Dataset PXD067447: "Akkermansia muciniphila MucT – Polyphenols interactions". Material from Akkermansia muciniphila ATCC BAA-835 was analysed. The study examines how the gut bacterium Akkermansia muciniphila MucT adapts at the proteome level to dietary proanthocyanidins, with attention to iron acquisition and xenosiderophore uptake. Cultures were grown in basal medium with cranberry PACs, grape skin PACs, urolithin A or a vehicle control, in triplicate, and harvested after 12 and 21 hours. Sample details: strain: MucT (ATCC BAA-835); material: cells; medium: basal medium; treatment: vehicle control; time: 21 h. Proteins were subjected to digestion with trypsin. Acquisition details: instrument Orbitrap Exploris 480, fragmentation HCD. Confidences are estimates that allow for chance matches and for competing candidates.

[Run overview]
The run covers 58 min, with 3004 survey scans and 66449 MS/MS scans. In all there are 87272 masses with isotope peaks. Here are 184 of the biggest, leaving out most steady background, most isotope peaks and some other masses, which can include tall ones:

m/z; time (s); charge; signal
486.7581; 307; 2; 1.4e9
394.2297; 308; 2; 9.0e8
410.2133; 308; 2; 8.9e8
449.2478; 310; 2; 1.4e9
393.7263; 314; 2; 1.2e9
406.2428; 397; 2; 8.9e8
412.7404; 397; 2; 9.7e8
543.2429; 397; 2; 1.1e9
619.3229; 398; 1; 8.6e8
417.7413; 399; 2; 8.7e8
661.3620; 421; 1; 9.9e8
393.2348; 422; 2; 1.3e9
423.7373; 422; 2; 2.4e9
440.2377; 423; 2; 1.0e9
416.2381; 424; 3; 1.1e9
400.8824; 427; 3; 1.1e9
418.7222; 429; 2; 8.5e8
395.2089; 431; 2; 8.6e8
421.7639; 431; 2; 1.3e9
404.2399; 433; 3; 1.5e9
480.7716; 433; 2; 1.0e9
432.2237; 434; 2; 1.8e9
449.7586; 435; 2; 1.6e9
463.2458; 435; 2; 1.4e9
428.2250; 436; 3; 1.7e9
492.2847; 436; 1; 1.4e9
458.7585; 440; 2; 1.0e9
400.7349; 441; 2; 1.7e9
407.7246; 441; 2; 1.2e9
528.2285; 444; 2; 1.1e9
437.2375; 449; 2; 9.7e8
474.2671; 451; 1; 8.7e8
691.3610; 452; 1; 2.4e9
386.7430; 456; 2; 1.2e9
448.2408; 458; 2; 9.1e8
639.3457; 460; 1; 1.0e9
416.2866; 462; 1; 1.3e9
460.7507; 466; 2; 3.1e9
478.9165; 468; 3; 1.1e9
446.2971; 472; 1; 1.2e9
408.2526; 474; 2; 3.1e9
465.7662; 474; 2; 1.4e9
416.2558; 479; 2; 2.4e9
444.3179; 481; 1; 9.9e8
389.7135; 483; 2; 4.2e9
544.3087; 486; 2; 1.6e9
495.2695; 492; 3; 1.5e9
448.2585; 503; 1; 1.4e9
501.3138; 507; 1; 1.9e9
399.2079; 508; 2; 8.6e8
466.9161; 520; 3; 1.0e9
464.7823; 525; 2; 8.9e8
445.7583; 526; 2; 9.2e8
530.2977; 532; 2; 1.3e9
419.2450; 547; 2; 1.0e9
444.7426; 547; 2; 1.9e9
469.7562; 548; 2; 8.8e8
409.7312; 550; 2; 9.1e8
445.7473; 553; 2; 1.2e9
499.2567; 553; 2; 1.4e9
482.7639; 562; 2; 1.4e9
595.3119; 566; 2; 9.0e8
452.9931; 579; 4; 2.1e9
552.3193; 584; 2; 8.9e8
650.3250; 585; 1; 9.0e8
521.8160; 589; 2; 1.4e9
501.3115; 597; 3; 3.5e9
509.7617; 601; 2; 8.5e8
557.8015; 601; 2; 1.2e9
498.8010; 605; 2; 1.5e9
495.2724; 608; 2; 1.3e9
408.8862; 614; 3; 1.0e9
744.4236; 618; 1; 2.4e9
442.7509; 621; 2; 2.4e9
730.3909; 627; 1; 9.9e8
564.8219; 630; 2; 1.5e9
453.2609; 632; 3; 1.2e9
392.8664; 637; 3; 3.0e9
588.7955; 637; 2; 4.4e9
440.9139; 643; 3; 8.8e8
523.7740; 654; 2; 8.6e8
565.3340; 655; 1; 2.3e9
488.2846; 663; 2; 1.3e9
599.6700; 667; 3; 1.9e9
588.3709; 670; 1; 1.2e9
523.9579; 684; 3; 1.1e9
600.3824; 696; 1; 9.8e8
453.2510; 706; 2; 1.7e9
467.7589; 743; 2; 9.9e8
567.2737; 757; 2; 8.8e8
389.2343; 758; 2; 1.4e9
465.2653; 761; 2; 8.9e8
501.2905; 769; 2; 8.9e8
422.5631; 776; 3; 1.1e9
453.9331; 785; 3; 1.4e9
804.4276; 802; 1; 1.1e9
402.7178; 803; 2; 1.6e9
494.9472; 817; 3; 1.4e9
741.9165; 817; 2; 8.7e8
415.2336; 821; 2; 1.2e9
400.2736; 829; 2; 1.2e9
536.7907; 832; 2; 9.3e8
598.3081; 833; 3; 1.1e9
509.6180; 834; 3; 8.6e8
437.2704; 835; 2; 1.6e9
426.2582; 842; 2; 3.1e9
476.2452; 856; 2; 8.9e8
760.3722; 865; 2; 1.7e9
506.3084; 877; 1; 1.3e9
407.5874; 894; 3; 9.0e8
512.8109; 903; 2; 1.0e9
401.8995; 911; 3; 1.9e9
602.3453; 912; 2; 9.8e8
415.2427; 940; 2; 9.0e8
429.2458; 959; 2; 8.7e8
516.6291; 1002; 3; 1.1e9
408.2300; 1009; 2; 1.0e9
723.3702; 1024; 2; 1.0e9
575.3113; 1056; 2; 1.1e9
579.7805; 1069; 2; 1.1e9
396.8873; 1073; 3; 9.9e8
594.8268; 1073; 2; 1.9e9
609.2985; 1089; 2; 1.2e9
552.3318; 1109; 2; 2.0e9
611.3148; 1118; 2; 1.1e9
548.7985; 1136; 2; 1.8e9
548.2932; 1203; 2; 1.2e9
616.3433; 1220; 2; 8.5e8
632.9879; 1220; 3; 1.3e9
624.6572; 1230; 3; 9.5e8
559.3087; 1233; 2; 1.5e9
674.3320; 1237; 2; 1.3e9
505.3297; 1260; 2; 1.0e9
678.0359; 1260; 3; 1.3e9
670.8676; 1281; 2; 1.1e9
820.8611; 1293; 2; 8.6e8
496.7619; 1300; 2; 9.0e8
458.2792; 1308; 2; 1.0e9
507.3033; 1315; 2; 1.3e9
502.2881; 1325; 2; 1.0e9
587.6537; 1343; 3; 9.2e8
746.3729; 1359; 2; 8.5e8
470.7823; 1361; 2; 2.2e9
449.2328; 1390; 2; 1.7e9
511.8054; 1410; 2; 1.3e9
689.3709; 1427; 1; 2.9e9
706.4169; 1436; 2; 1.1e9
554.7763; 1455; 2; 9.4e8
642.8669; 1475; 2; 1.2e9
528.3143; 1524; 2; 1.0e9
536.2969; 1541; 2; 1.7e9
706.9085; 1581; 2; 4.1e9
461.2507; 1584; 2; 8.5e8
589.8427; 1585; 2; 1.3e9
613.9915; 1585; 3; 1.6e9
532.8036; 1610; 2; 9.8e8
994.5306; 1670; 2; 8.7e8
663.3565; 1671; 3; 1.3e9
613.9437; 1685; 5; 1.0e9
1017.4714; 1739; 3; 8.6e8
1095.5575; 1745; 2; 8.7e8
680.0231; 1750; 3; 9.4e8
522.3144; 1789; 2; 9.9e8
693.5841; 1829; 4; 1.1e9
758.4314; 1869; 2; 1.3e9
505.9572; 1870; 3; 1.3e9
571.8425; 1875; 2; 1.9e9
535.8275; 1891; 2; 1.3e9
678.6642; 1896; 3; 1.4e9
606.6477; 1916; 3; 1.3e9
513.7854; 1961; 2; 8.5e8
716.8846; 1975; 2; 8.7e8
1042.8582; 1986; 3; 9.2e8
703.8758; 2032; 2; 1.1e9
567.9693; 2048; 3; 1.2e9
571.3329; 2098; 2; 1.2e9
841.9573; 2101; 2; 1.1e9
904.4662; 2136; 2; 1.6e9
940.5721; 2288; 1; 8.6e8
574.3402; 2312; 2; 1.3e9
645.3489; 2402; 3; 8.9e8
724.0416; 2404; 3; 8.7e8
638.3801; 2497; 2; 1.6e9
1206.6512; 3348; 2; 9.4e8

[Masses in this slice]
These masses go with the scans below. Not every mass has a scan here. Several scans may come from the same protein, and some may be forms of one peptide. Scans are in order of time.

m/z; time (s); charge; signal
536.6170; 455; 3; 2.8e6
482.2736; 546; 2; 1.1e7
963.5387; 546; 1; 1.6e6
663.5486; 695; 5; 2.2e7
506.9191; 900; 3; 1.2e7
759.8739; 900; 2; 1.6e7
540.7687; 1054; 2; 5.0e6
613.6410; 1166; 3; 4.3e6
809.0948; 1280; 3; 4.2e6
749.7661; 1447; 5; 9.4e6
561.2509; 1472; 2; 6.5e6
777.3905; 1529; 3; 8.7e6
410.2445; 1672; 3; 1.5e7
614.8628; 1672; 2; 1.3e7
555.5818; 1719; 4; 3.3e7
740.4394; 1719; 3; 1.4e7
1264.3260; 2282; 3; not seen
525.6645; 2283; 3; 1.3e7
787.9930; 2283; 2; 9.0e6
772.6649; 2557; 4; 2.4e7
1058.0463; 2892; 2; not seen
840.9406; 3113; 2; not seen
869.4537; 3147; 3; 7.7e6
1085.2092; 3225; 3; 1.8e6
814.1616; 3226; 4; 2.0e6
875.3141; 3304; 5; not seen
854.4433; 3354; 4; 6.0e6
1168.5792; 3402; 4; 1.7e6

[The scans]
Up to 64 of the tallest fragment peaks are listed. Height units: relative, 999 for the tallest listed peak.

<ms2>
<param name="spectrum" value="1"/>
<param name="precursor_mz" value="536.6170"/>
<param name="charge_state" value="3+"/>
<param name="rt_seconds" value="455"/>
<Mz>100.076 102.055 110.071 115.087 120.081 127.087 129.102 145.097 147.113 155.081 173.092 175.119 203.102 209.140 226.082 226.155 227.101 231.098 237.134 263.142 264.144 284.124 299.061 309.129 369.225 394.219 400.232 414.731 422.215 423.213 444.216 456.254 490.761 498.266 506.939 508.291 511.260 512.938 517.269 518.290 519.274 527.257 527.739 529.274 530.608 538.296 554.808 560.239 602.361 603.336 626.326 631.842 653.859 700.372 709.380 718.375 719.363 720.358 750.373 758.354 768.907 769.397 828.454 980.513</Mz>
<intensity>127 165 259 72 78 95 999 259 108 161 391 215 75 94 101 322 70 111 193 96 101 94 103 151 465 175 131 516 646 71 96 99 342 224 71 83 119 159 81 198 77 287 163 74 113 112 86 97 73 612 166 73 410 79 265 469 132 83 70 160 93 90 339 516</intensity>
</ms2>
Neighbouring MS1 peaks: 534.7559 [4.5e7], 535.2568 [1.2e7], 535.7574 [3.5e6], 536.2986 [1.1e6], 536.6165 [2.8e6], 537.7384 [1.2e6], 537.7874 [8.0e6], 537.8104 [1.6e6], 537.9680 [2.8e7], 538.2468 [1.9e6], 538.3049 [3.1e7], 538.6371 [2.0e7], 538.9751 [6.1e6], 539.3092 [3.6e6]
Identified fragments: 102.055: immonium E, 145.097: a2, 155.081: b2-18, 173.092: b2, 175.119: y1, 284.124: b3-18, 369.225: y3, 490.761: y8(2+), 498.266: y4, 512.938: y13(3+), 554.808: y9(2+), 603.336: y10(2+), 626.326: y5, 653.859: y11(2+), 709.380: y12-18(2+), 718.375: y12(2+), 768.907: y13(2+), 980.513: y8
Peptide matches:
* ATETPKPEKQEPPR: 99%
Protein: Tetratricopeptide TPR_2 repeat protein (Amuc_1943, B2UNP0)

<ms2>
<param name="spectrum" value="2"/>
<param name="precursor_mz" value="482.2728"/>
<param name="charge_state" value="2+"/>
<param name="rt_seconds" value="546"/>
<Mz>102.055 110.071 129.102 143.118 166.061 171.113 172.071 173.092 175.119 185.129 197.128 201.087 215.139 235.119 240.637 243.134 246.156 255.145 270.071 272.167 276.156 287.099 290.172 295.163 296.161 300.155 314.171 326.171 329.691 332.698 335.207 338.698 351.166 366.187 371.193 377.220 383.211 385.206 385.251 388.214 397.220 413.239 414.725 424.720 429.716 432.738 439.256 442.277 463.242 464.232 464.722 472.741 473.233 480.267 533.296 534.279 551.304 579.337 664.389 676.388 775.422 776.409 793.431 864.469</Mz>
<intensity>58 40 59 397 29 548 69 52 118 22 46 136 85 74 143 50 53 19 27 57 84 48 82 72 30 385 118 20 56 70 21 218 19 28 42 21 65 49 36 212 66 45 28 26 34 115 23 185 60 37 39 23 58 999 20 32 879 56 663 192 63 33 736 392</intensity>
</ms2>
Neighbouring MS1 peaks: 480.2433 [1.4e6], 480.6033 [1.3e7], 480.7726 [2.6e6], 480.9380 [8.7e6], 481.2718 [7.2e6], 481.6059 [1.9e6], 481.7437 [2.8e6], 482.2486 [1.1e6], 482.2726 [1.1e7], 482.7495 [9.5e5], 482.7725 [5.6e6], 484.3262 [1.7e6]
Identified fragments: 102.055: immonium E, 110.071: immonium H, 143.118: a2, 171.113: b2, 173.092: int AE-28, 175.119: y1, 185.129: int IA, 201.087: int AE, 215.139: int EI-28, 235.119: int PH, 240.637: y4(2+), 243.134: int EI, 246.156: y2, 276.156: y5(2+), 296.161: int AEI-18, 300.155: b3, 314.171: int AEI, 332.698: y6(2+), 366.187: y3-17, 383.211: y3, 385.206: int AEIA, 388.214: y7-18(2+), 397.220: y7(2+), 413.239: b4, 432.738: y8(2+), 463.242: y4-17, 480.267: y4, 534.279: y5-17, 551.304: y5, 664.389: y6, 775.422: y7-18, 776.409: y7-17, 793.431: y7, 864.469: y8
Peptide matches:
* VAEIAPHAR: 99%
Protein: Glycosyl transferase group 1 (Amuc_0638, B2UPJ8)

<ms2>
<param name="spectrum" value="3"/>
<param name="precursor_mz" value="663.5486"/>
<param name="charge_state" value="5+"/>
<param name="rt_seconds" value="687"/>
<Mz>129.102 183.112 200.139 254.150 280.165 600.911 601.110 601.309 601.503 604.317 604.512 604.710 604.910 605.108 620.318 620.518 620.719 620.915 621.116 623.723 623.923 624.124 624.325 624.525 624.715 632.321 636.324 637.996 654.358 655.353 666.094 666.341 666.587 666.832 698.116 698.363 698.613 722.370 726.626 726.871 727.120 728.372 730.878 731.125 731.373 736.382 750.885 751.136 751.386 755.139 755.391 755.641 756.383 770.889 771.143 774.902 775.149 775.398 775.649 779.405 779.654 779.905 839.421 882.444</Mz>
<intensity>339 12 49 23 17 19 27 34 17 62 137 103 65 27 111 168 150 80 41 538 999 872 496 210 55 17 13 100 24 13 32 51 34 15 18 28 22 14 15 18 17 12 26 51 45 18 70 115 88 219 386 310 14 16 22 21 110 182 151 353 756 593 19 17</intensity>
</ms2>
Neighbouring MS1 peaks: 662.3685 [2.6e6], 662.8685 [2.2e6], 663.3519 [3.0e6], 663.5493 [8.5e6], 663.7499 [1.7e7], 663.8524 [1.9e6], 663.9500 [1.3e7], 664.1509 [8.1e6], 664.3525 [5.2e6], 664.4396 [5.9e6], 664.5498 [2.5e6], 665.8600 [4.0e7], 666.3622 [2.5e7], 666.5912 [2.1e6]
Identified fragments: none made
Peptide matches: unassigned

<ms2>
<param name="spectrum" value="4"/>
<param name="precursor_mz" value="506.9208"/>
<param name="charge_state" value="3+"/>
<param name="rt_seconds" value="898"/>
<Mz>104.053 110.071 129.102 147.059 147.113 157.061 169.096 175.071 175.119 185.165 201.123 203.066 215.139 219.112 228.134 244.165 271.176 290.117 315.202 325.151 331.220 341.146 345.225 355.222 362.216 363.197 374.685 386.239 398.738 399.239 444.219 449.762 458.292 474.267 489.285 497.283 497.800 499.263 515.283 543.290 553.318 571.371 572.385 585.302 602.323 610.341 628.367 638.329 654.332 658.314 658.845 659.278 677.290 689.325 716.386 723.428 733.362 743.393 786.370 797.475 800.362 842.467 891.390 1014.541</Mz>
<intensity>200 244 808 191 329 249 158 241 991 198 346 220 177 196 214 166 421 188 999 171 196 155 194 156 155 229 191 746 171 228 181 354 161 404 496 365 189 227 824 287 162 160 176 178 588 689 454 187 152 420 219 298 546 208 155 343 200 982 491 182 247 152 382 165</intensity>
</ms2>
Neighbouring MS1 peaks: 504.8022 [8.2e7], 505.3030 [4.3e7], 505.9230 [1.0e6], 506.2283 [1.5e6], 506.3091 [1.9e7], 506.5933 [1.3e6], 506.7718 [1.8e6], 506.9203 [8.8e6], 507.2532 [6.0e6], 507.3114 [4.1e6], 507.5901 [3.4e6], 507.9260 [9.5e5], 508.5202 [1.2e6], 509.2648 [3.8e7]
Identified fragments: 104.053: immonium M, 175.119: y1, 345.225: y3, 444.219: b4, 474.267: y4, 543.290: b5, 585.302: y5-17, 602.323: y5, 658.314: b6, 733.362: y6, 786.370: b7
Peptide matches:
* SREAVDQMQEAVR: 90%
Protein: Cytochrome C family protein (Amuc_0379, B2UNA6)

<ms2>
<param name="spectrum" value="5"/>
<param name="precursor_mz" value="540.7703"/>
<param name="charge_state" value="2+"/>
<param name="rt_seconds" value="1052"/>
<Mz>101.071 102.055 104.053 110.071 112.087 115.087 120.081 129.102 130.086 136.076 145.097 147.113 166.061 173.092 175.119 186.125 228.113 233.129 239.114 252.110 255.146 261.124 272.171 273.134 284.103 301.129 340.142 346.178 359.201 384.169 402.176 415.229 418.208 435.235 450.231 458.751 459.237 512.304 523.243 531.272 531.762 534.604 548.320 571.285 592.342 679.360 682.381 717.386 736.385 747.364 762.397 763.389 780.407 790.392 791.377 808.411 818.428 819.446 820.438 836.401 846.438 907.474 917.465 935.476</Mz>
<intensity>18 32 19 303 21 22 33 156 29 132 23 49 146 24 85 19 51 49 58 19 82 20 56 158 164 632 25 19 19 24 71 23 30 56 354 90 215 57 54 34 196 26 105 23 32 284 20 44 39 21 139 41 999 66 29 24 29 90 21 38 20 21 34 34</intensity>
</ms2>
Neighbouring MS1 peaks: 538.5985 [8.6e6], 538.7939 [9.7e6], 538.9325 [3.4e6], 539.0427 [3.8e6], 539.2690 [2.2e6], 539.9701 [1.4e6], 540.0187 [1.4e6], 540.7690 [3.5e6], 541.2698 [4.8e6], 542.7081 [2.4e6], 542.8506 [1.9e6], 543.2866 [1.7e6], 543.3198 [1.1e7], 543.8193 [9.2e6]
Identified fragments: 104.053: immonium M, 110.071: immonium H, 112.087: immonium R-17, 136.076: immonium Y, 175.119: y1, 233.129: int YP-28, 239.114: int HT, 255.146: y2-17, 261.124: int YP, 272.171: y2, 273.134: a2, 301.129: b2, 346.178: int TML, 384.169: b3-18, 402.176: b3, 418.208: y3-17, 435.235: y3, 450.231: y7-18(2+), 459.237: y7(2+), 531.762: p-18(2+), 548.320: y4, 679.360: y5, 762.397: y6-18, 780.407: y6, 917.465: y7
Peptide matches:
* YHTMLYPR: 99%
Protein: Glycosyl transferase group 1 (Amuc_0638, B2UPJ8)

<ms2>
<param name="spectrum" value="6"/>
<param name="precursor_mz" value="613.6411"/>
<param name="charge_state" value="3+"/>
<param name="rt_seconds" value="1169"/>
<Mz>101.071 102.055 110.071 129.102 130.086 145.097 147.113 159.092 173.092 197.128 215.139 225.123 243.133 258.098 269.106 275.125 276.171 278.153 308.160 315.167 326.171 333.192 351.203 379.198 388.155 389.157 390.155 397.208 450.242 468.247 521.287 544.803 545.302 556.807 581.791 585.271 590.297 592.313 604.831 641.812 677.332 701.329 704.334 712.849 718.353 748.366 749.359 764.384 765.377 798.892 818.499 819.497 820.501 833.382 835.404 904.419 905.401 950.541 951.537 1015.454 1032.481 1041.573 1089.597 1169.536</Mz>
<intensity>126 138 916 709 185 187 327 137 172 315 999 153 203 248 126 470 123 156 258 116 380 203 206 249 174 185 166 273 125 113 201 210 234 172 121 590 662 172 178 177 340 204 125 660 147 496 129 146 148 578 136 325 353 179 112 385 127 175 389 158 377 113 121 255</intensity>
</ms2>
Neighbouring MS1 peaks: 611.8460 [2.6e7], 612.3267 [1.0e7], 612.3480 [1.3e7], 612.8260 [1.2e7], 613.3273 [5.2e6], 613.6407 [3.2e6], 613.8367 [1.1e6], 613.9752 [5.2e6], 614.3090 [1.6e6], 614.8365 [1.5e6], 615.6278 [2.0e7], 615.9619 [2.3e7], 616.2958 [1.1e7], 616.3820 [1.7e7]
Identified fragments: 101.071: immonium Q, 102.055: a1, 110.071: immonium H, 129.102: y1-18, 130.086: y1-17, 145.097: int TA-28, 147.113: y1, 173.092: int TA, 215.139: a2, 225.123: b2-18, 243.133: b2, 278.153: y2, 315.167: int TAAA, 326.171: b3-18, 397.208: b4-18, 450.242: int ALHQ, 468.247: b9(2+), 585.271: y11(2+), 590.297: y6, 641.812: y12(2+), 677.332: y13(2+), 701.329: y7-17, 704.334: y14-17(2+), 712.849: y14(2+), 718.353: y7, 748.366: y15(2+), 798.892: y16(2+), 833.382: y8, 904.419: y9, 1015.454: y10-17, 1032.481: y10, 1169.536: y11
Peptide matches:
* ELTAAALHQADQPSGAMK: 99%
Protein: Cytochrome C family protein (Amuc_0379, B2UNA6)

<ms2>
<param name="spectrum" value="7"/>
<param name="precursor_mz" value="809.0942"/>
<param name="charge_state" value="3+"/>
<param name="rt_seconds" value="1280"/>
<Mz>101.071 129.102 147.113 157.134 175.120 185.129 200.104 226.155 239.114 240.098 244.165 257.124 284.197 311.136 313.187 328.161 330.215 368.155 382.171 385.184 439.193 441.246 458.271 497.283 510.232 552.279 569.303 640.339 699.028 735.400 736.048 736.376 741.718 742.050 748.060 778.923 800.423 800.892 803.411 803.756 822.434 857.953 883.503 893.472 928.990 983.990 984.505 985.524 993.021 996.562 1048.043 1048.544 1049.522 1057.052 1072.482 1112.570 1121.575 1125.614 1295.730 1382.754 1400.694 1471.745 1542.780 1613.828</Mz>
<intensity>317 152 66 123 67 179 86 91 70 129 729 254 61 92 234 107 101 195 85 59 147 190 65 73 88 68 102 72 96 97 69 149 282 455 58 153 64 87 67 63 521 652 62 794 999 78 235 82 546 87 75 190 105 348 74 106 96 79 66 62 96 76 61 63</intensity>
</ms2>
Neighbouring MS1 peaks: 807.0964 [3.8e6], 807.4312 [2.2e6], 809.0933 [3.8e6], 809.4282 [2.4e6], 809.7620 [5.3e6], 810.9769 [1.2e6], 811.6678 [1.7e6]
Identified fragments: 101.071: immonium Q, 129.102: y1-18, 147.113: y1, 157.134: a2, 185.129: b2, 200.104: int AQ, 226.155: y2-18, 244.165: y2, 257.124: int QQ, 313.187: b3, 328.161: int AQQ, 385.184: int QQQ, 441.246: b4, 552.279: b5-17, 569.303: b5, 640.339: b6, 735.400: y14(2+), 778.923: y15(2+), 803.411: p-17(3+), 822.434: y16(2+), 857.953: y17(2+), 883.503: y8, 893.472: y18(2+), 928.990: y19(2+), 984.505: y20-17(2+), 993.021: y20(2+), 1048.043: y21-18(2+), 1048.544: y21-17(2+), 1057.052: y21(2+), 1112.570: y22-17(2+), 1125.614: y10, 1295.730: y12, 1382.754: y13, 1542.780: b16
Peptide matches:
* LAQQQAAASSSSGLELERPASVPK: 99%
Protein: Tetratricopeptide TPR_2 repeat protein (Amuc_1943, B2UNP0)

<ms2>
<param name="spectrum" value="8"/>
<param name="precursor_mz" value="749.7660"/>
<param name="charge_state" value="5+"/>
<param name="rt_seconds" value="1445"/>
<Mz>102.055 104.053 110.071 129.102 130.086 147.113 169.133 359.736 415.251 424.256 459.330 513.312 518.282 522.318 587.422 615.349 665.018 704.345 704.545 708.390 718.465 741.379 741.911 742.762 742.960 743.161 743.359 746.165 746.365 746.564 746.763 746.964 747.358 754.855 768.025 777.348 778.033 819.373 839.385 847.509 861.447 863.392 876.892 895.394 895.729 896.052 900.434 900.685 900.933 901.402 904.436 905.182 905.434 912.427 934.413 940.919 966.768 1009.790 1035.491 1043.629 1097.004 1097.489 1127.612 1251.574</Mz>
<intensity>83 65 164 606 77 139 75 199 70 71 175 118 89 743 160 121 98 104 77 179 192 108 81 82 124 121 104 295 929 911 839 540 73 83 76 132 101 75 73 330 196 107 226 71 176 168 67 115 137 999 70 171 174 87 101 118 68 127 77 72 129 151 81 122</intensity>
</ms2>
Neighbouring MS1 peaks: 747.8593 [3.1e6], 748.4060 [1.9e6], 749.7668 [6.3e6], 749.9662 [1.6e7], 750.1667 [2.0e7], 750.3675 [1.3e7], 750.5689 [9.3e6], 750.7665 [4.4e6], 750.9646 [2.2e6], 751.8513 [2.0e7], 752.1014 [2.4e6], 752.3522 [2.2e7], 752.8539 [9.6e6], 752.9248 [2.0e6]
Identified fragments: none made
Peptide matches: no confident match

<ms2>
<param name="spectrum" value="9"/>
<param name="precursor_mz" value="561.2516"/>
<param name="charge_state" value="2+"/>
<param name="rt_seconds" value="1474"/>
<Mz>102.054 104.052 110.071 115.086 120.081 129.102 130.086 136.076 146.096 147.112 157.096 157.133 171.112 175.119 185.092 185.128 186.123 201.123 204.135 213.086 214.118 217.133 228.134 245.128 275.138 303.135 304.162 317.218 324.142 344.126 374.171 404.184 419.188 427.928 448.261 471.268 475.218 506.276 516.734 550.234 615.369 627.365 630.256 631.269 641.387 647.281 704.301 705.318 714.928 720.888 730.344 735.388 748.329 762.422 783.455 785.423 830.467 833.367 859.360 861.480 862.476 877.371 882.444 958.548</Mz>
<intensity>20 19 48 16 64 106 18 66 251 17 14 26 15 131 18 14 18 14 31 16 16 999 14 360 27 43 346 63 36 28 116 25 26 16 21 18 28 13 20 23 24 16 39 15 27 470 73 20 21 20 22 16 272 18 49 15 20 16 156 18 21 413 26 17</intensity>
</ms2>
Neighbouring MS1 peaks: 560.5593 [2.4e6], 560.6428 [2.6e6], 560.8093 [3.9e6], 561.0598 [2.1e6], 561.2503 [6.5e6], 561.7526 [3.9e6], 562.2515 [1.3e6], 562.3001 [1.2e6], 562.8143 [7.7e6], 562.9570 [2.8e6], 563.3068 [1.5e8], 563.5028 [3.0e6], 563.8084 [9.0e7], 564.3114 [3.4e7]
Identified fragments: none made
Peptide matches: none found

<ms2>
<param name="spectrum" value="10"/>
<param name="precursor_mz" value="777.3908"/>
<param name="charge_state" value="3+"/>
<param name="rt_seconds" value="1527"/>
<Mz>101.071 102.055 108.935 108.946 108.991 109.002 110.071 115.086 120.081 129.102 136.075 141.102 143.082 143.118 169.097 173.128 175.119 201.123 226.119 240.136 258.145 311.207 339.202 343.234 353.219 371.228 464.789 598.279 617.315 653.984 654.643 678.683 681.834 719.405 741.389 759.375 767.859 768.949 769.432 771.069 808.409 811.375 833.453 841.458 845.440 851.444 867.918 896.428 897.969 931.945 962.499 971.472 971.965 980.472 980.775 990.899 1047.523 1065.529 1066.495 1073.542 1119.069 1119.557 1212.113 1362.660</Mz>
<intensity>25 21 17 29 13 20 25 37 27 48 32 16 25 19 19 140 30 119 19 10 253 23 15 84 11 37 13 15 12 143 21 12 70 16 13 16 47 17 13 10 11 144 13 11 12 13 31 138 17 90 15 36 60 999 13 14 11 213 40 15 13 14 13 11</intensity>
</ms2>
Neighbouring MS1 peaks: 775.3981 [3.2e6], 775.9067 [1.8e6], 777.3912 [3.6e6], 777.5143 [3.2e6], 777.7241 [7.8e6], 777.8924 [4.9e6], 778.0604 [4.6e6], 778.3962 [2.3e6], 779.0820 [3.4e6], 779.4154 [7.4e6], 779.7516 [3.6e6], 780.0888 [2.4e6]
Identified fragments: 101.071: immonium Q, 102.055: immonium E, 141.102: int PA-28, 169.097: int PA, 173.128: a2, 175.119: y1, 201.123: b2, 226.119: int PAG, 240.136: b3-18, 258.145: b3, 339.202: int GLPA, 343.234: a4, 353.219: b4-18, 371.228: b4, 617.315: y11(2+), 681.834: y12(2+), 767.859: y14(2+), 811.375: y15(2+), 867.918: y16(2+), 896.428: y17(2+), 931.945: y18(2+), 971.472: y19-18(2+), 971.965: y19-17(2+), 980.472: y19(2+), 1065.529: y21(2+), 1362.660: y12
Peptide matches:
* TVGLPAGISGDEGEESTLQSARR: 99%
Protein: GDP-mannose pyrophosphatase (Amuc_0001, B2UL59)

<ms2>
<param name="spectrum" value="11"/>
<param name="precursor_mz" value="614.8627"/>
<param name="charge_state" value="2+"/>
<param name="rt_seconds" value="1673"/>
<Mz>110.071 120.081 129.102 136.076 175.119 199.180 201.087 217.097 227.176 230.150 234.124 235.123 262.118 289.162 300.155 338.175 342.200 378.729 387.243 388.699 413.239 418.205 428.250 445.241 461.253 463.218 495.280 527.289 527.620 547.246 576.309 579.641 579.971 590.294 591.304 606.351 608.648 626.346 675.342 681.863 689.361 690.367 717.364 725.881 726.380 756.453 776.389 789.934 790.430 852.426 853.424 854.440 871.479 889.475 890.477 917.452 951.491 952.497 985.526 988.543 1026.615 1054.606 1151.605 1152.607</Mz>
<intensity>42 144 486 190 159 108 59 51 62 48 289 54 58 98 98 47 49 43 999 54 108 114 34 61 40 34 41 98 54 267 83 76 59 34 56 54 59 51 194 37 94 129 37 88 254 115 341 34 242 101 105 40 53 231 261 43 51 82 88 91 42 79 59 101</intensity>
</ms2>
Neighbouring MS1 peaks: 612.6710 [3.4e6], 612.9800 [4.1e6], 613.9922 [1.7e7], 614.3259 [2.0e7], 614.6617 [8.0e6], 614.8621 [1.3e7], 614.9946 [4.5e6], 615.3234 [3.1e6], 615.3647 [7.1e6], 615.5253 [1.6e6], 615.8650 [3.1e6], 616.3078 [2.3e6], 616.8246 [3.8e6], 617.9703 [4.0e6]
Identified fragments: 120.081: immonium F, 175.119: y1, 199.180: a2, 227.176: b2, 378.729: y6-17(2+), 387.243: y6(2+), 606.351: p-17(2+), 756.453: y6-17, 871.479: y7-17, 985.526: y8-17, 1026.615: a9, 1054.606: b9
Peptide matches:
* LLNDPFRVVR: 90%
Protein: Cytochrome C family protein (Amuc_0379, B2UNA6)
Probable co-eluting peptide: NFKAEVYVLTKEEGGR [z=3] - 262.118: b2, 289.162: y3, 418.205: y4, 461.253: b4, 547.246: y5, 590.294: b5, 675.342: y6, 689.361: b6, 776.389: y7, 852.426: b7, 889.475: y8, 951.491: b8, 988.543: y9, 1151.605: y10

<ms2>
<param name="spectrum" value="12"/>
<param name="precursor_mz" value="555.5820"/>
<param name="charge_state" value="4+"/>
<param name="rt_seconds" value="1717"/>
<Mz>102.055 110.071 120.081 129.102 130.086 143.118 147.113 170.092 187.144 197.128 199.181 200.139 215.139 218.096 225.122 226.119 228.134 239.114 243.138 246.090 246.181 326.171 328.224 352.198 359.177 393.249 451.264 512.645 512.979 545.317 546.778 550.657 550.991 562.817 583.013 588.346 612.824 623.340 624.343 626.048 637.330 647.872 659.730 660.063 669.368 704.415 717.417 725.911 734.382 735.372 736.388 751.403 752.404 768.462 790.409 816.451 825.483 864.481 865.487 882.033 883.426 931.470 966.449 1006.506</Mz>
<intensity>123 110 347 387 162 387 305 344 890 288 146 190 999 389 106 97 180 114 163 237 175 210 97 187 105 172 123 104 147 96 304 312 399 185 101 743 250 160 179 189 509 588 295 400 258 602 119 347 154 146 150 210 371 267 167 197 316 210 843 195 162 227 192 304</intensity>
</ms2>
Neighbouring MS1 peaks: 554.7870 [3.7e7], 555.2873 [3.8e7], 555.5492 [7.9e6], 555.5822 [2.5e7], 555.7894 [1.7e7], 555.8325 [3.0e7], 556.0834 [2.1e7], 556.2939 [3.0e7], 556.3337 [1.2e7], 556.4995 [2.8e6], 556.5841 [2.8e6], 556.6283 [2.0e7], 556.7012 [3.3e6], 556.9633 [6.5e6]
Identified fragments: 102.055: a1, 110.071: immonium H, 120.081: immonium F, 129.102: y1-18, 130.086: y1-17, 147.113: y1, 197.128: y3(2+), 215.139: a2, 225.122: b2-18, 246.181: y2, 326.171: b3-18, 328.224: int LTI, 393.249: y3, 512.645: y14(3+), 512.979: y14(3+) iso1, 550.657: y15(3+), 550.991: y15(3+) iso1, 562.817: y10(2+), 626.048: y17(3+), 647.872: y12(2+), 659.730: y18(3+), 660.063: y18(3+) iso1, 704.415: y13(2+), 768.462: y14(2+), 825.483: y15(2+), 882.033: y16(2+)
Peptide matches:
* ELTIINKLGIHARPAAQFVK: 99%
Protein: Phosphotransferase system, phosphocarrier protein HPr (Amuc_1757, B2UML9)
Probable co-eluting peptide: THLVADVDDINIDVK [z=3] - 239.114: b2, 352.198: b3, 451.264: b4, 637.330: b6, 816.451: y7, 931.470: y8, 966.449: b9

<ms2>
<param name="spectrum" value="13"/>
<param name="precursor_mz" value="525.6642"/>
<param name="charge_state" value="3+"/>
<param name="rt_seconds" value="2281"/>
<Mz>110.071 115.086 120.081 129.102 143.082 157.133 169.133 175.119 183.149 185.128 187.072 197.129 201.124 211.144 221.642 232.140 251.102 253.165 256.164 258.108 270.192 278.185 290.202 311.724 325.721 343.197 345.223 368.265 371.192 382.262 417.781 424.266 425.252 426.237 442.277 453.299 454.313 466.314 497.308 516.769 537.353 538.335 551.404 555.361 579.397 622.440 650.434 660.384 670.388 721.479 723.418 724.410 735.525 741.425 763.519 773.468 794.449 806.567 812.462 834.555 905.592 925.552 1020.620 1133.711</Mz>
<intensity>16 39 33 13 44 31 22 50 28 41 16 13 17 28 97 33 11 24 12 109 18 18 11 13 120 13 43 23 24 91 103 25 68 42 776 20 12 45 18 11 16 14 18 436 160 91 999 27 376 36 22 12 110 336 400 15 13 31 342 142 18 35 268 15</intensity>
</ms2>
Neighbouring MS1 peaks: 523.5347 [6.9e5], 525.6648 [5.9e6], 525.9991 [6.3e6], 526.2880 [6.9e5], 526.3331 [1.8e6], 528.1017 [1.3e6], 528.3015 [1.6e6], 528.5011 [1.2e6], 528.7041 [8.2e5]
Identified fragments: 115.086: int AA-28, 143.082: int AA, 157.133: int LA-28, 169.133: int PV-28, 175.119: y1, 183.149: int LP-28, 185.128: int LA, 187.072: int AD, 197.129: int PV, 211.144: int LP, 221.642: y4(2+), 232.140: y2, 253.165: b2-17, 256.164: int AIA, 258.108: int AAD, 270.192: b2, 278.185: y5(2+), 290.202: b5(2+), 325.721: b6(2+), 345.223: y3, 371.192: int IAAD, 382.262: b7(2+), 417.781: b8(2+), 424.266: y4-18, 425.252: y4-17, 442.277: y4, 453.299: b9(2+), 466.314: b4, 538.335: y5-17, 551.404: a5, 555.361: y5, 579.397: b5, 622.440: a6, 650.434: b6, 670.388: y6, 723.418: y7-18, 735.525: a7, 741.425: y7, 763.519: b7, 794.449: y8-18, 812.462: y8, 834.555: b8, 905.592: b9, 925.552: y9, 1020.620: b10, 1133.711: b11
Peptide matches:
* LRPVLAIAADLPLGR: 99%
Protein: Glycosyl transferase group 1 (Amuc_0638, B2UPJ8)

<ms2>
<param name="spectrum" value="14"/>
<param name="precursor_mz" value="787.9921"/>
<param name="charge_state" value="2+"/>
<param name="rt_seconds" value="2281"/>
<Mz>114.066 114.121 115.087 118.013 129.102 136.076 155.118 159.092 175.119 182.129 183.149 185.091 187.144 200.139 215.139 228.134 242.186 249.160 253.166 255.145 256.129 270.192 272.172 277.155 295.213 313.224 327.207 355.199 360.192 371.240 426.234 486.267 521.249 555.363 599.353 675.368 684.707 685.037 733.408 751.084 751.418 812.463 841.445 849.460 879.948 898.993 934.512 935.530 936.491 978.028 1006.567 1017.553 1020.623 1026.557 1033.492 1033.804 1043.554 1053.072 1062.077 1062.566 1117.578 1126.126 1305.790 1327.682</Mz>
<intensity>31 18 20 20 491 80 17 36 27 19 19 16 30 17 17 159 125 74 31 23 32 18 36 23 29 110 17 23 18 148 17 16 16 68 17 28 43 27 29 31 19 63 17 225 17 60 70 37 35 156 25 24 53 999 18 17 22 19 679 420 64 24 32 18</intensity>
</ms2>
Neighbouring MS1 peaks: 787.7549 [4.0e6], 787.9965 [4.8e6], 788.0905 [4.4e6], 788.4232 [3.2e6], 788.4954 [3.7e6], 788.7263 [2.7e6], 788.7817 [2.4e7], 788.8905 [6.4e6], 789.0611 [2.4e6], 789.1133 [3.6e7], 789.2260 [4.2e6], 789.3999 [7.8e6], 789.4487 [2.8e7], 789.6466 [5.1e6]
Same neutral mass as scan 13, in a different charge state and at about the same time. Shared peaks include scan 13's b2, b10, y1, y5 and y8.
Identified fragments: 175.119: y1, 253.166: b2-17, 270.192: b2, 555.363: y5, 812.463: y8, 1020.623: b10, 1305.790: y13
Peptide matches:
* LRPVLAIAADLPLGR: 90%
Protein: Glycosyl transferase group 1 (Amuc_0638, B2UPJ8)
Probable co-eluting peptide: IKAPSAVPLRVDFAGGWLDVPR [z=3] - 242.186: b2, 272.172: y2, 313.224: b3, 371.240: y3, 486.267: y4, 599.353: y5, 1117.578: y10

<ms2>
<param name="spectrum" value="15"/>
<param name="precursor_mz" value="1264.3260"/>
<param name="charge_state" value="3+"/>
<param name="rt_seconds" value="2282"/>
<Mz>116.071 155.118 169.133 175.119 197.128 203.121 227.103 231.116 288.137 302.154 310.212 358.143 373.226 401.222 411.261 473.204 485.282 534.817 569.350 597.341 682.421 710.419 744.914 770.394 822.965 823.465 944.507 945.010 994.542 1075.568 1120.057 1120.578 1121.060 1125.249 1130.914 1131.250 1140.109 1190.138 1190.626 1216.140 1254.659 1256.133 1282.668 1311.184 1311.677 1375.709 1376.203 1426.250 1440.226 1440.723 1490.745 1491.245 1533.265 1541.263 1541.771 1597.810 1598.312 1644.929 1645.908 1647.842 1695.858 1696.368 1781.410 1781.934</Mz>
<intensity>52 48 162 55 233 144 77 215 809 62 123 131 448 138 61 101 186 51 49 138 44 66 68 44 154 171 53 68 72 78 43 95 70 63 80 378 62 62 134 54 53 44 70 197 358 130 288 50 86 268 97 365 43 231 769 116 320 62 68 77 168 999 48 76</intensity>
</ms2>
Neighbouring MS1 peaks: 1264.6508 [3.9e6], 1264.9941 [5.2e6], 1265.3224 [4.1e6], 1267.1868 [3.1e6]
Identified fragments: 175.119: y1, 203.121: a2, 231.116: b2, 288.137: b3, 302.154: int MGL, 310.212: int LPV, 373.226: a4, 401.222: b4, 411.261: int PVIT, 485.282: y9(2+), 534.817: y10(2+), 569.350: a6, 597.341: b6, 710.419: b7, 744.914: y14(2+), 822.965: y16(2+), 823.465: y16(2+) iso1, 944.507: y18(2+), 945.010: y18(2+) iso1, 1075.568: y20(2+), 1190.138: y22(2+), 1282.668: y24(2+), 1311.184: y25(2+), 1311.677: y25(2+) iso1, 1375.709: y26(2+), 1376.203: y26(2+) iso1, 1440.226: y27(2+), 1440.723: y27(2+) iso1, 1490.745: y28(2+), 1541.263: y29(2+), 1541.771: y29(2+) iso1, 1597.810: y30(2+), 1598.312: y30(2+) iso1, 1644.929: y16, 1695.858: y32(2+)
Peptide matches:
* VMGLPVITTEEGGQTQYVQDGVSGYIVPVRNSAAVR: 99%
Protein: Glycosyl transferase group 1 (Amuc_0638, B2UPJ8)

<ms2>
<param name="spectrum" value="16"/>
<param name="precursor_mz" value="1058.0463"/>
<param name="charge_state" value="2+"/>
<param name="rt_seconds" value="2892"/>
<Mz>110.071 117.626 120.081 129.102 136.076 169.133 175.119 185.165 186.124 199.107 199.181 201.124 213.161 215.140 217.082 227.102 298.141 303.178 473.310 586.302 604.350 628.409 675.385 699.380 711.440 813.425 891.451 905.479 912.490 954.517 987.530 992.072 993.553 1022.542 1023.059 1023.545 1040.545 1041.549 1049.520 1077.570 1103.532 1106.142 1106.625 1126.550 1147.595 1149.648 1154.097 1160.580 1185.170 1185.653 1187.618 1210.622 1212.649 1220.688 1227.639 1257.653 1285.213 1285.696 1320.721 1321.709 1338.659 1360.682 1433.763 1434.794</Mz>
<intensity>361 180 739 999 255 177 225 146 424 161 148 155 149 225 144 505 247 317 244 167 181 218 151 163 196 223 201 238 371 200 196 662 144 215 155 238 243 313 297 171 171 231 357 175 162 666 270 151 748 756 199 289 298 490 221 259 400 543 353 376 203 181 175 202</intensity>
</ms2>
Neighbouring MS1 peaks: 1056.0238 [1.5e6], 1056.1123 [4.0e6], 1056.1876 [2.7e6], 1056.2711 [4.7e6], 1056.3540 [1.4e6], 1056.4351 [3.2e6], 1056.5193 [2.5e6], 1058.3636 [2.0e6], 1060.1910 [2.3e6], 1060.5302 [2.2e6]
Identified fragments: none made
Peptide matches: unassigned

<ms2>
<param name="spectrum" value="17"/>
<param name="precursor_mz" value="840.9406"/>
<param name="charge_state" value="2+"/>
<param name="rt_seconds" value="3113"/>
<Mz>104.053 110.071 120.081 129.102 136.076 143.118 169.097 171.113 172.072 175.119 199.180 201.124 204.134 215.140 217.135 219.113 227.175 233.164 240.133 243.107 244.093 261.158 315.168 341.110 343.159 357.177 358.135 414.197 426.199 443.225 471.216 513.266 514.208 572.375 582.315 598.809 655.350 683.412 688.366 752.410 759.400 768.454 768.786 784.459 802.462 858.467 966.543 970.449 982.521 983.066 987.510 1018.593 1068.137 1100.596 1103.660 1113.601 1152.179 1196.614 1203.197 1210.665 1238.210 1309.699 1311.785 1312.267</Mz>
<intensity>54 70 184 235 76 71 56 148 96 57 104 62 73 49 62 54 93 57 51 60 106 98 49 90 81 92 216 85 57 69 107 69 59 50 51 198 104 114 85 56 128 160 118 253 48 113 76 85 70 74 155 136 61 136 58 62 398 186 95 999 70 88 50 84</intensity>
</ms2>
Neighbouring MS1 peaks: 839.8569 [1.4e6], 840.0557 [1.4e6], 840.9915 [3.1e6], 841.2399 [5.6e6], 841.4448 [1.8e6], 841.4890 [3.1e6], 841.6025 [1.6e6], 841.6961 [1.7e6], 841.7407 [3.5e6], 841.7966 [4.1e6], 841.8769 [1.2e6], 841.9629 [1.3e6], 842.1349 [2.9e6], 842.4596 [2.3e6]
Identified fragments: 104.053: immonium M, 120.081: immonium F, 136.076: immonium Y, 172.072: b2, 175.119: y1, 243.107: b3, 341.110: b4-17, 358.135: b4, 414.197: int NADI, 443.225: a5, 471.216: b5, 752.410: y6, 966.543: y8, 1113.601: y9, 1210.665: y10
Peptide matches:
* GNADIPFTLAVMLYR: 99%
Protein: Cytochrome C family protein (Amuc_0379, B2UNA6)
Probable co-eluting peptide: ILEGKAAPSDVDLLIEVANQIEGK [z=3] - 204.134: y2, 227.175: b2, 683.412: b7, 688.366: y6, 759.400: y7, 858.467: y8, 982.521: b10, 987.510: y9, 1100.596: y10, 1196.614: b12, 1309.699: b13

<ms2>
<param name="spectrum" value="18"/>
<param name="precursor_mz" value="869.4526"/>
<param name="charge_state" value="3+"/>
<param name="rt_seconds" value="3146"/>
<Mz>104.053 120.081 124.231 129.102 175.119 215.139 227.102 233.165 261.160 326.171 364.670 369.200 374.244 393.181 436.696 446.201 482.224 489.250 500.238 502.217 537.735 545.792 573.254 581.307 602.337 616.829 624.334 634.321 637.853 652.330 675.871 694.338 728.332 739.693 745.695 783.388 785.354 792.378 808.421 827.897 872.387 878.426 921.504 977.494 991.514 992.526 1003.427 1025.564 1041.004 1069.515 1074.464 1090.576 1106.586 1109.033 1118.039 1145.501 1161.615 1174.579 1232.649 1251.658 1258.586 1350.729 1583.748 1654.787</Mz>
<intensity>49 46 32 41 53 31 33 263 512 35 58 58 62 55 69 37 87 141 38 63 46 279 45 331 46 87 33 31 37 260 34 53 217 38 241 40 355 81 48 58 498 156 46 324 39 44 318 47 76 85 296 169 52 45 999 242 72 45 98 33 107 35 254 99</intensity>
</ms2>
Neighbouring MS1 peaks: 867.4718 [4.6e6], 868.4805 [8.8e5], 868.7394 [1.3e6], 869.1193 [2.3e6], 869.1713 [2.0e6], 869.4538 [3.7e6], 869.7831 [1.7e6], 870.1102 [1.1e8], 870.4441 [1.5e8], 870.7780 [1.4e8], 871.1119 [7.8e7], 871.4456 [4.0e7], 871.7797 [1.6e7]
Identified fragments: 175.119: y1, 215.139: b2, 808.421: y6, 921.504: y7, 1106.586: y9
Peptide matches:
* ITITAEGKDEQEALNALEDLIYR selected as M+1: 70%
Protein: Phosphotransferase system, phosphocarrier protein HPr (Amuc_1757, B2UML9), if the peptide is right

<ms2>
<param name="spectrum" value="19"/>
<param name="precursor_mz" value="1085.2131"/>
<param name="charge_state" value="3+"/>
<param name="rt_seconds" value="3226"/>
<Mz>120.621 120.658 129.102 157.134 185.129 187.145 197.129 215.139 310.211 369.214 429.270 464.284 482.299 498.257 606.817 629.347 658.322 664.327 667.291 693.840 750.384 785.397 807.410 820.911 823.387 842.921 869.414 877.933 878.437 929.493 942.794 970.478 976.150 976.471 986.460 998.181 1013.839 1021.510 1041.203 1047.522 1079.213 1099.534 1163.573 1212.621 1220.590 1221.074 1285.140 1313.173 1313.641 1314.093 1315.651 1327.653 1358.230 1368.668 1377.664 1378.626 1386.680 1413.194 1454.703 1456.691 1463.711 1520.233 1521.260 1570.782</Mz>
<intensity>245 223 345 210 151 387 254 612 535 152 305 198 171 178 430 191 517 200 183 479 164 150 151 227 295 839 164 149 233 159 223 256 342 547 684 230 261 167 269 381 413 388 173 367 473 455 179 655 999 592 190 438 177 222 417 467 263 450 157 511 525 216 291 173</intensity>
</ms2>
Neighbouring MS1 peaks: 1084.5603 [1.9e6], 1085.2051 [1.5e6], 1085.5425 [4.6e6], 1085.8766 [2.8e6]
Identified fragments: 157.134: int AL-28, 185.129: int AL, 187.145: a2, 197.129: b2-18, 215.139: b2, 310.211: b3-18, 429.270: b4, 482.299: b5-18, 606.817: y9(2+), 629.347: b6, 658.322: b12(2+), 664.327: y10(2+), 667.291: y5, 693.840: b13(2+), 750.384: b14(2+), 785.397: y12(2+), 807.410: b15(2+), 820.911: y13(2+), 823.387: y6, 842.921: b16(2+), 869.414: y14-17(2+), 877.933: y14(2+), 878.437: y14(2+) iso1, 929.493: b9, 986.460: y7, 1021.510: b19(2+), 1079.213: p-18(3+), 1099.534: y8, 1212.621: y9, 1220.590: y20(2+), 1285.140: b23-18(2+), 1315.651: b12, 1327.653: y10, 1358.230: b24(2+), 1368.668: b13-18, 1377.664: y23(2+), 1386.680: b13, 1413.194: y24(2+), 1454.703: y25-18(2+), 1456.691: y11, 1463.711: y25(2+), 1520.233: y26(2+), 1570.782: y27(2+)
Peptide matches:
* ITITAEGKDEQEALNALEDLIYRKFEED: 99%
Protein: Phosphotransferase system, phosphocarrier protein HPr (Amuc_1757, B2UML9)

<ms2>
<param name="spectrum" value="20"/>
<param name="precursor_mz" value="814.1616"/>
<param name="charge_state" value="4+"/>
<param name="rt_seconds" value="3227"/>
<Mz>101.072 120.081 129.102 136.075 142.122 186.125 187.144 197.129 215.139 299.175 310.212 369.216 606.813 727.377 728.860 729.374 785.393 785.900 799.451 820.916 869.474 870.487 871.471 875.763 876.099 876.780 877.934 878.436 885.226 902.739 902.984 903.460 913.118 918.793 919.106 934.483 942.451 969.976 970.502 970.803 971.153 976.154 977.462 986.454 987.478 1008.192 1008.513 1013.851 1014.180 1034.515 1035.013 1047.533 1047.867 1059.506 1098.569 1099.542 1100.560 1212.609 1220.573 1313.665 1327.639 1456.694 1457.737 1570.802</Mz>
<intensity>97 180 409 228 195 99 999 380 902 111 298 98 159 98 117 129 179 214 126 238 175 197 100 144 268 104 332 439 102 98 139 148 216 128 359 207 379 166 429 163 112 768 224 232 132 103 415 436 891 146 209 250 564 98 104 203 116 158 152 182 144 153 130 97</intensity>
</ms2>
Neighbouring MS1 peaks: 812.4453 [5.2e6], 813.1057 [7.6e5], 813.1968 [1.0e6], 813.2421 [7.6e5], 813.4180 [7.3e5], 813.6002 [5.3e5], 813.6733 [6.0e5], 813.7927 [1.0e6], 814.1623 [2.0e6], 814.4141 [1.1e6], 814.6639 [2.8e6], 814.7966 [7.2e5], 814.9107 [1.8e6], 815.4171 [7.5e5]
The same neutral mass as scan 19, in a different charge state and at about the same time. The peaks in common include that scan's y9, y9(2+), y10, y11, y12(2+), y13(2+), y14(2+) and y20(2+).
Identified fragments: 101.072: immonium Q, 120.081: immonium F, 136.075: immonium Y, 186.125: int GK, 187.144: a2, 197.129: b2-18, 215.139: b2, 310.212: b3-18, 606.813: y9(2+), 728.860: y11(2+), 785.393: y12(2+), 785.900: y12(2+) iso1, 820.916: y13(2+), 875.763: y22(3+), 876.099: y22(3+) iso1, 877.934: y14(2+), 878.436: y14(2+) iso1, 918.793: y23(3+), 934.483: y15(2+), 942.451: y24(3+), 969.976: y16(2+), 976.154: y25(3+), 986.454: y7, 1013.851: y26(3+), 1014.180: y26(3+) iso1, 1034.515: y17(2+), 1035.013: y17(2+) iso1, 1047.533: y27(3+), 1047.867: y27(3+) iso1, 1099.542: y8, 1212.609: y9, 1220.573: y20(2+), 1327.639: y10, 1456.694: y11
Peptide matches:
* ITITAEGKDEQEALNALEDLIYRKFEED: 99%
Protein: Phosphotransferase system, phosphocarrier protein HPr (Amuc_1757, B2UML9)

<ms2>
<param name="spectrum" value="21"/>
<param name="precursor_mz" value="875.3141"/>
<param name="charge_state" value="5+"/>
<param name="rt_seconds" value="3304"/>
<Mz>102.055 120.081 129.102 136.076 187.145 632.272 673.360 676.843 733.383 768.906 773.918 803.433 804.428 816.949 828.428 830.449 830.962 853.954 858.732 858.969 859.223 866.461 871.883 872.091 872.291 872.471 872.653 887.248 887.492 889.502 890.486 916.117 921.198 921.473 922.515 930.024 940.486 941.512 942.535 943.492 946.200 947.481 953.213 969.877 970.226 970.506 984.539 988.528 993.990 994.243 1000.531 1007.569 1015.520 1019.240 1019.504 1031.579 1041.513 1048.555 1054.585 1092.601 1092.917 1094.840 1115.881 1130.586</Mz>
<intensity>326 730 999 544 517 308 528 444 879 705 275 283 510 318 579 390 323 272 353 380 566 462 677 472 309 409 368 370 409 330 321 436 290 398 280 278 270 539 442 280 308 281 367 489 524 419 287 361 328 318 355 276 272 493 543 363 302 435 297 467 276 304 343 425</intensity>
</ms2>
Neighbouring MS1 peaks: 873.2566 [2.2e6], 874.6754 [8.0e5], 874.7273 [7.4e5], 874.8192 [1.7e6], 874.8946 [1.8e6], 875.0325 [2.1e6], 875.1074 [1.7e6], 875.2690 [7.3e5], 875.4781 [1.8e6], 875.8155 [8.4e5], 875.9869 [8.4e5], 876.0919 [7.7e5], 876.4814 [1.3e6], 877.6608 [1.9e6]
Identified fragments: none made
Peptide matches: none found

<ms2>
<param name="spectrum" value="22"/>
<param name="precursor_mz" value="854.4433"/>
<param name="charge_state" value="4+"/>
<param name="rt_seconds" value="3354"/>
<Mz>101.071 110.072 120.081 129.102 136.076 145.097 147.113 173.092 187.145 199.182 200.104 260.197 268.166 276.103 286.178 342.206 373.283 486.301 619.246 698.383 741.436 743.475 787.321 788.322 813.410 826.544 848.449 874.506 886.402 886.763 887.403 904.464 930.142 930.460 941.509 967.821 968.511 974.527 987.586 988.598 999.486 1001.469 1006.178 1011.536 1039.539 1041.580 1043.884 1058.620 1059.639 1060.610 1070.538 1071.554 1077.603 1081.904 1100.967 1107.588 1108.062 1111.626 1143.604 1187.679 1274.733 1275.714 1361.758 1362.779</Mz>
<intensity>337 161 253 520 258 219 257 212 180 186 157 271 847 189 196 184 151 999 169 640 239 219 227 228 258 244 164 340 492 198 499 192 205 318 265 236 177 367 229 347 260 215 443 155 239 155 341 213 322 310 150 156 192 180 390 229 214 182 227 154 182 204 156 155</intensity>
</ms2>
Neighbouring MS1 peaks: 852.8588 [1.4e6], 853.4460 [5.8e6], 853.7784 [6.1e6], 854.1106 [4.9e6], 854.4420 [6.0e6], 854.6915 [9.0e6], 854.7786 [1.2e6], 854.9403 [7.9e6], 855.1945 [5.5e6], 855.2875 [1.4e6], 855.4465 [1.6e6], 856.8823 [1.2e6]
Identified fragments: 101.071: immonium Q, 110.072: immonium H, 145.097: a2, 173.092: b2, 268.166: b3-18, 286.178: b3, 342.206: int LLD, 486.301: y4, 698.383: y6, 813.410: y7, 930.142: y26(3+), 941.509: y8, 967.821: y27(3+), 974.527: y19(2+), 1006.178: y28(3+), 1107.588: y21(2+), 1108.062: b21-18(2+), 1111.626: y10
Peptide matches:
* ATLLDLMDAWAHEPAVQEVAAAAVKDPDPLTR: 90%
Protein: Cytochrome C family protein (Amuc_0379, B2UNA6)

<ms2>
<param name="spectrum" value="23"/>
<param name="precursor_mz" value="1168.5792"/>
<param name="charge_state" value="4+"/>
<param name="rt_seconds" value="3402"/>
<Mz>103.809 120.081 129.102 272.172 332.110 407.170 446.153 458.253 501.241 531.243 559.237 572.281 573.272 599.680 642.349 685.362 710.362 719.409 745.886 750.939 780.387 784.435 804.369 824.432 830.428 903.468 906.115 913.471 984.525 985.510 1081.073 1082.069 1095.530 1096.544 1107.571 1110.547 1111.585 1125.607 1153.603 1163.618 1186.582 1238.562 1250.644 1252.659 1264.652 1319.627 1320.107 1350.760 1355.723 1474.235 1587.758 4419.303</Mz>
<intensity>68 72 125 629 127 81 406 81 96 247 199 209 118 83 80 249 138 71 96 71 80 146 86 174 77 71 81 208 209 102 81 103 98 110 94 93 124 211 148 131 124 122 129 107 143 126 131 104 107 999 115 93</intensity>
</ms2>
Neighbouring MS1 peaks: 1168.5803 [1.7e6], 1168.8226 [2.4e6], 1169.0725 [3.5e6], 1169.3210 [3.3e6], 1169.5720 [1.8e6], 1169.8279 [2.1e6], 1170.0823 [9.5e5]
Identified fragments: none made
Peptide matches: no peptide assigned

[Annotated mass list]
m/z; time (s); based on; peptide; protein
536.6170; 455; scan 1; ATETPKPEKQEPPR; Tetratricopeptide TPR_2 repeat protein (B2UNP0)
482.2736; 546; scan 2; VAEIAPHAR; Glycosyl transferase group 1 (B2UPJ8)
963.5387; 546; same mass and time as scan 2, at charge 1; VAEIAPHAR; Glycosyl transferase group 1 (B2UPJ8)
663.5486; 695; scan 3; unknown; -
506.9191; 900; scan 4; SREAVDQMQEAVR; Cytochrome C family protein (B2UNA6)
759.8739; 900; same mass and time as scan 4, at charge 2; SREAVDQMQEAVR; Cytochrome C family protein (B2UNA6)
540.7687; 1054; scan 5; YHTMLYPR; Glycosyl transferase group 1 (B2UPJ8)
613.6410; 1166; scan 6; ELTAAALHQADQPSGAMK; Cytochrome C family protein (B2UNA6)
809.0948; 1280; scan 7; LAQQQAAASSSSGLELERPASVPK; Tetratricopeptide TPR_2 repeat protein (B2UNP0)
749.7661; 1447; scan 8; unknown; -
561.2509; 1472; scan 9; unknown; -
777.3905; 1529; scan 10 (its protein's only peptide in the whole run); TVGLPAGISGDEGEESTLQSARR; GDP-mannose pyrophosphatase (B2UL59) (rests on one peptide)
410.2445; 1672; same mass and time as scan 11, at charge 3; LLNDPFRVVR; Cytochrome C family protein (B2UNA6)
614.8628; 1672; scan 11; LLNDPFRVVR; Cytochrome C family protein (B2UNA6)
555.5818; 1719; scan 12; ELTIINKLGIHARPAAQFVK; Phosphotransferase system, phosphocarrier protein HPr (B2UML9)
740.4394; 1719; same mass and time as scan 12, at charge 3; ELTIINKLGIHARPAAQFVK; Phosphotransferase system, phosphocarrier protein HPr (B2UML9)
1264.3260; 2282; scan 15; VMGLPVITTEEGGQTQYVQDGVSGYIVPVRNSAAVR; Glycosyl transferase group 1 (B2UPJ8)
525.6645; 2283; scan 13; LRPVLAIAADLPLGR; Glycosyl transferase group 1 (B2UPJ8)
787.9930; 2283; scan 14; LRPVLAIAADLPLGR; Glycosyl transferase group 1 (B2UPJ8)
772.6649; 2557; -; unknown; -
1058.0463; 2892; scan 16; unknown; -
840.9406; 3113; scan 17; GNADIPFTLAVMLYR; Cytochrome C family protein (B2UNA6)
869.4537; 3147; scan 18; ITITAEGKDEQEALNALEDLIYR selected as M+1 (uncertain); Phosphotransferase system, phosphocarrier protein HPr (B2UML9), if the peptide is right
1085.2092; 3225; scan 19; ITITAEGKDEQEALNALEDLIYRKFEED; Phosphotransferase system, phosphocarrier protein HPr (B2UML9)
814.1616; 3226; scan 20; ITITAEGKDEQEALNALEDLIYRKFEED; Phosphotransferase system, phosphocarrier protein HPr (B2UML9)
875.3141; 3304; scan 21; unknown; -
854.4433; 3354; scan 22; ATLLDLMDAWAHEPAVQEVAAAAVKDPDPLTR; Cytochrome C family protein (B2UNA6)
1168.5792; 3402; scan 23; unknown; -

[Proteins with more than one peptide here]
- Scans 1 and 7: 2 peptides of Tetratricopeptide TPR_2 repeat protein (Amuc_1943, B2UNP0). These scans cover residues 112-135 and 895-908 of its 917 residues.
- Scans 2, 5, 13, 14 and 15: 4 peptides of Glycosyl transferase group 1 (Amuc_0638, B2UPJ8). These scans cover residues 6-20, 177-185, 298-333 and 374-381 of its 381 residues.
- Scans 4, 6, 11, 17 and 22: 5 peptides of Cytochrome C family protein (Amuc_0379, B2UNA6). These scans cover residues 493-524, 542-551, 571-588, 633-645 and 717-731 of its 767 residues.
- Scans 12, 19 and 20: 2 peptides of Phosphotransferase system, phosphocarrier protein HPr (Amuc_1757, B2UML9). These scans cover residues 5-24 and 61-88 of its 88 residues. Scan 18 may belong here too.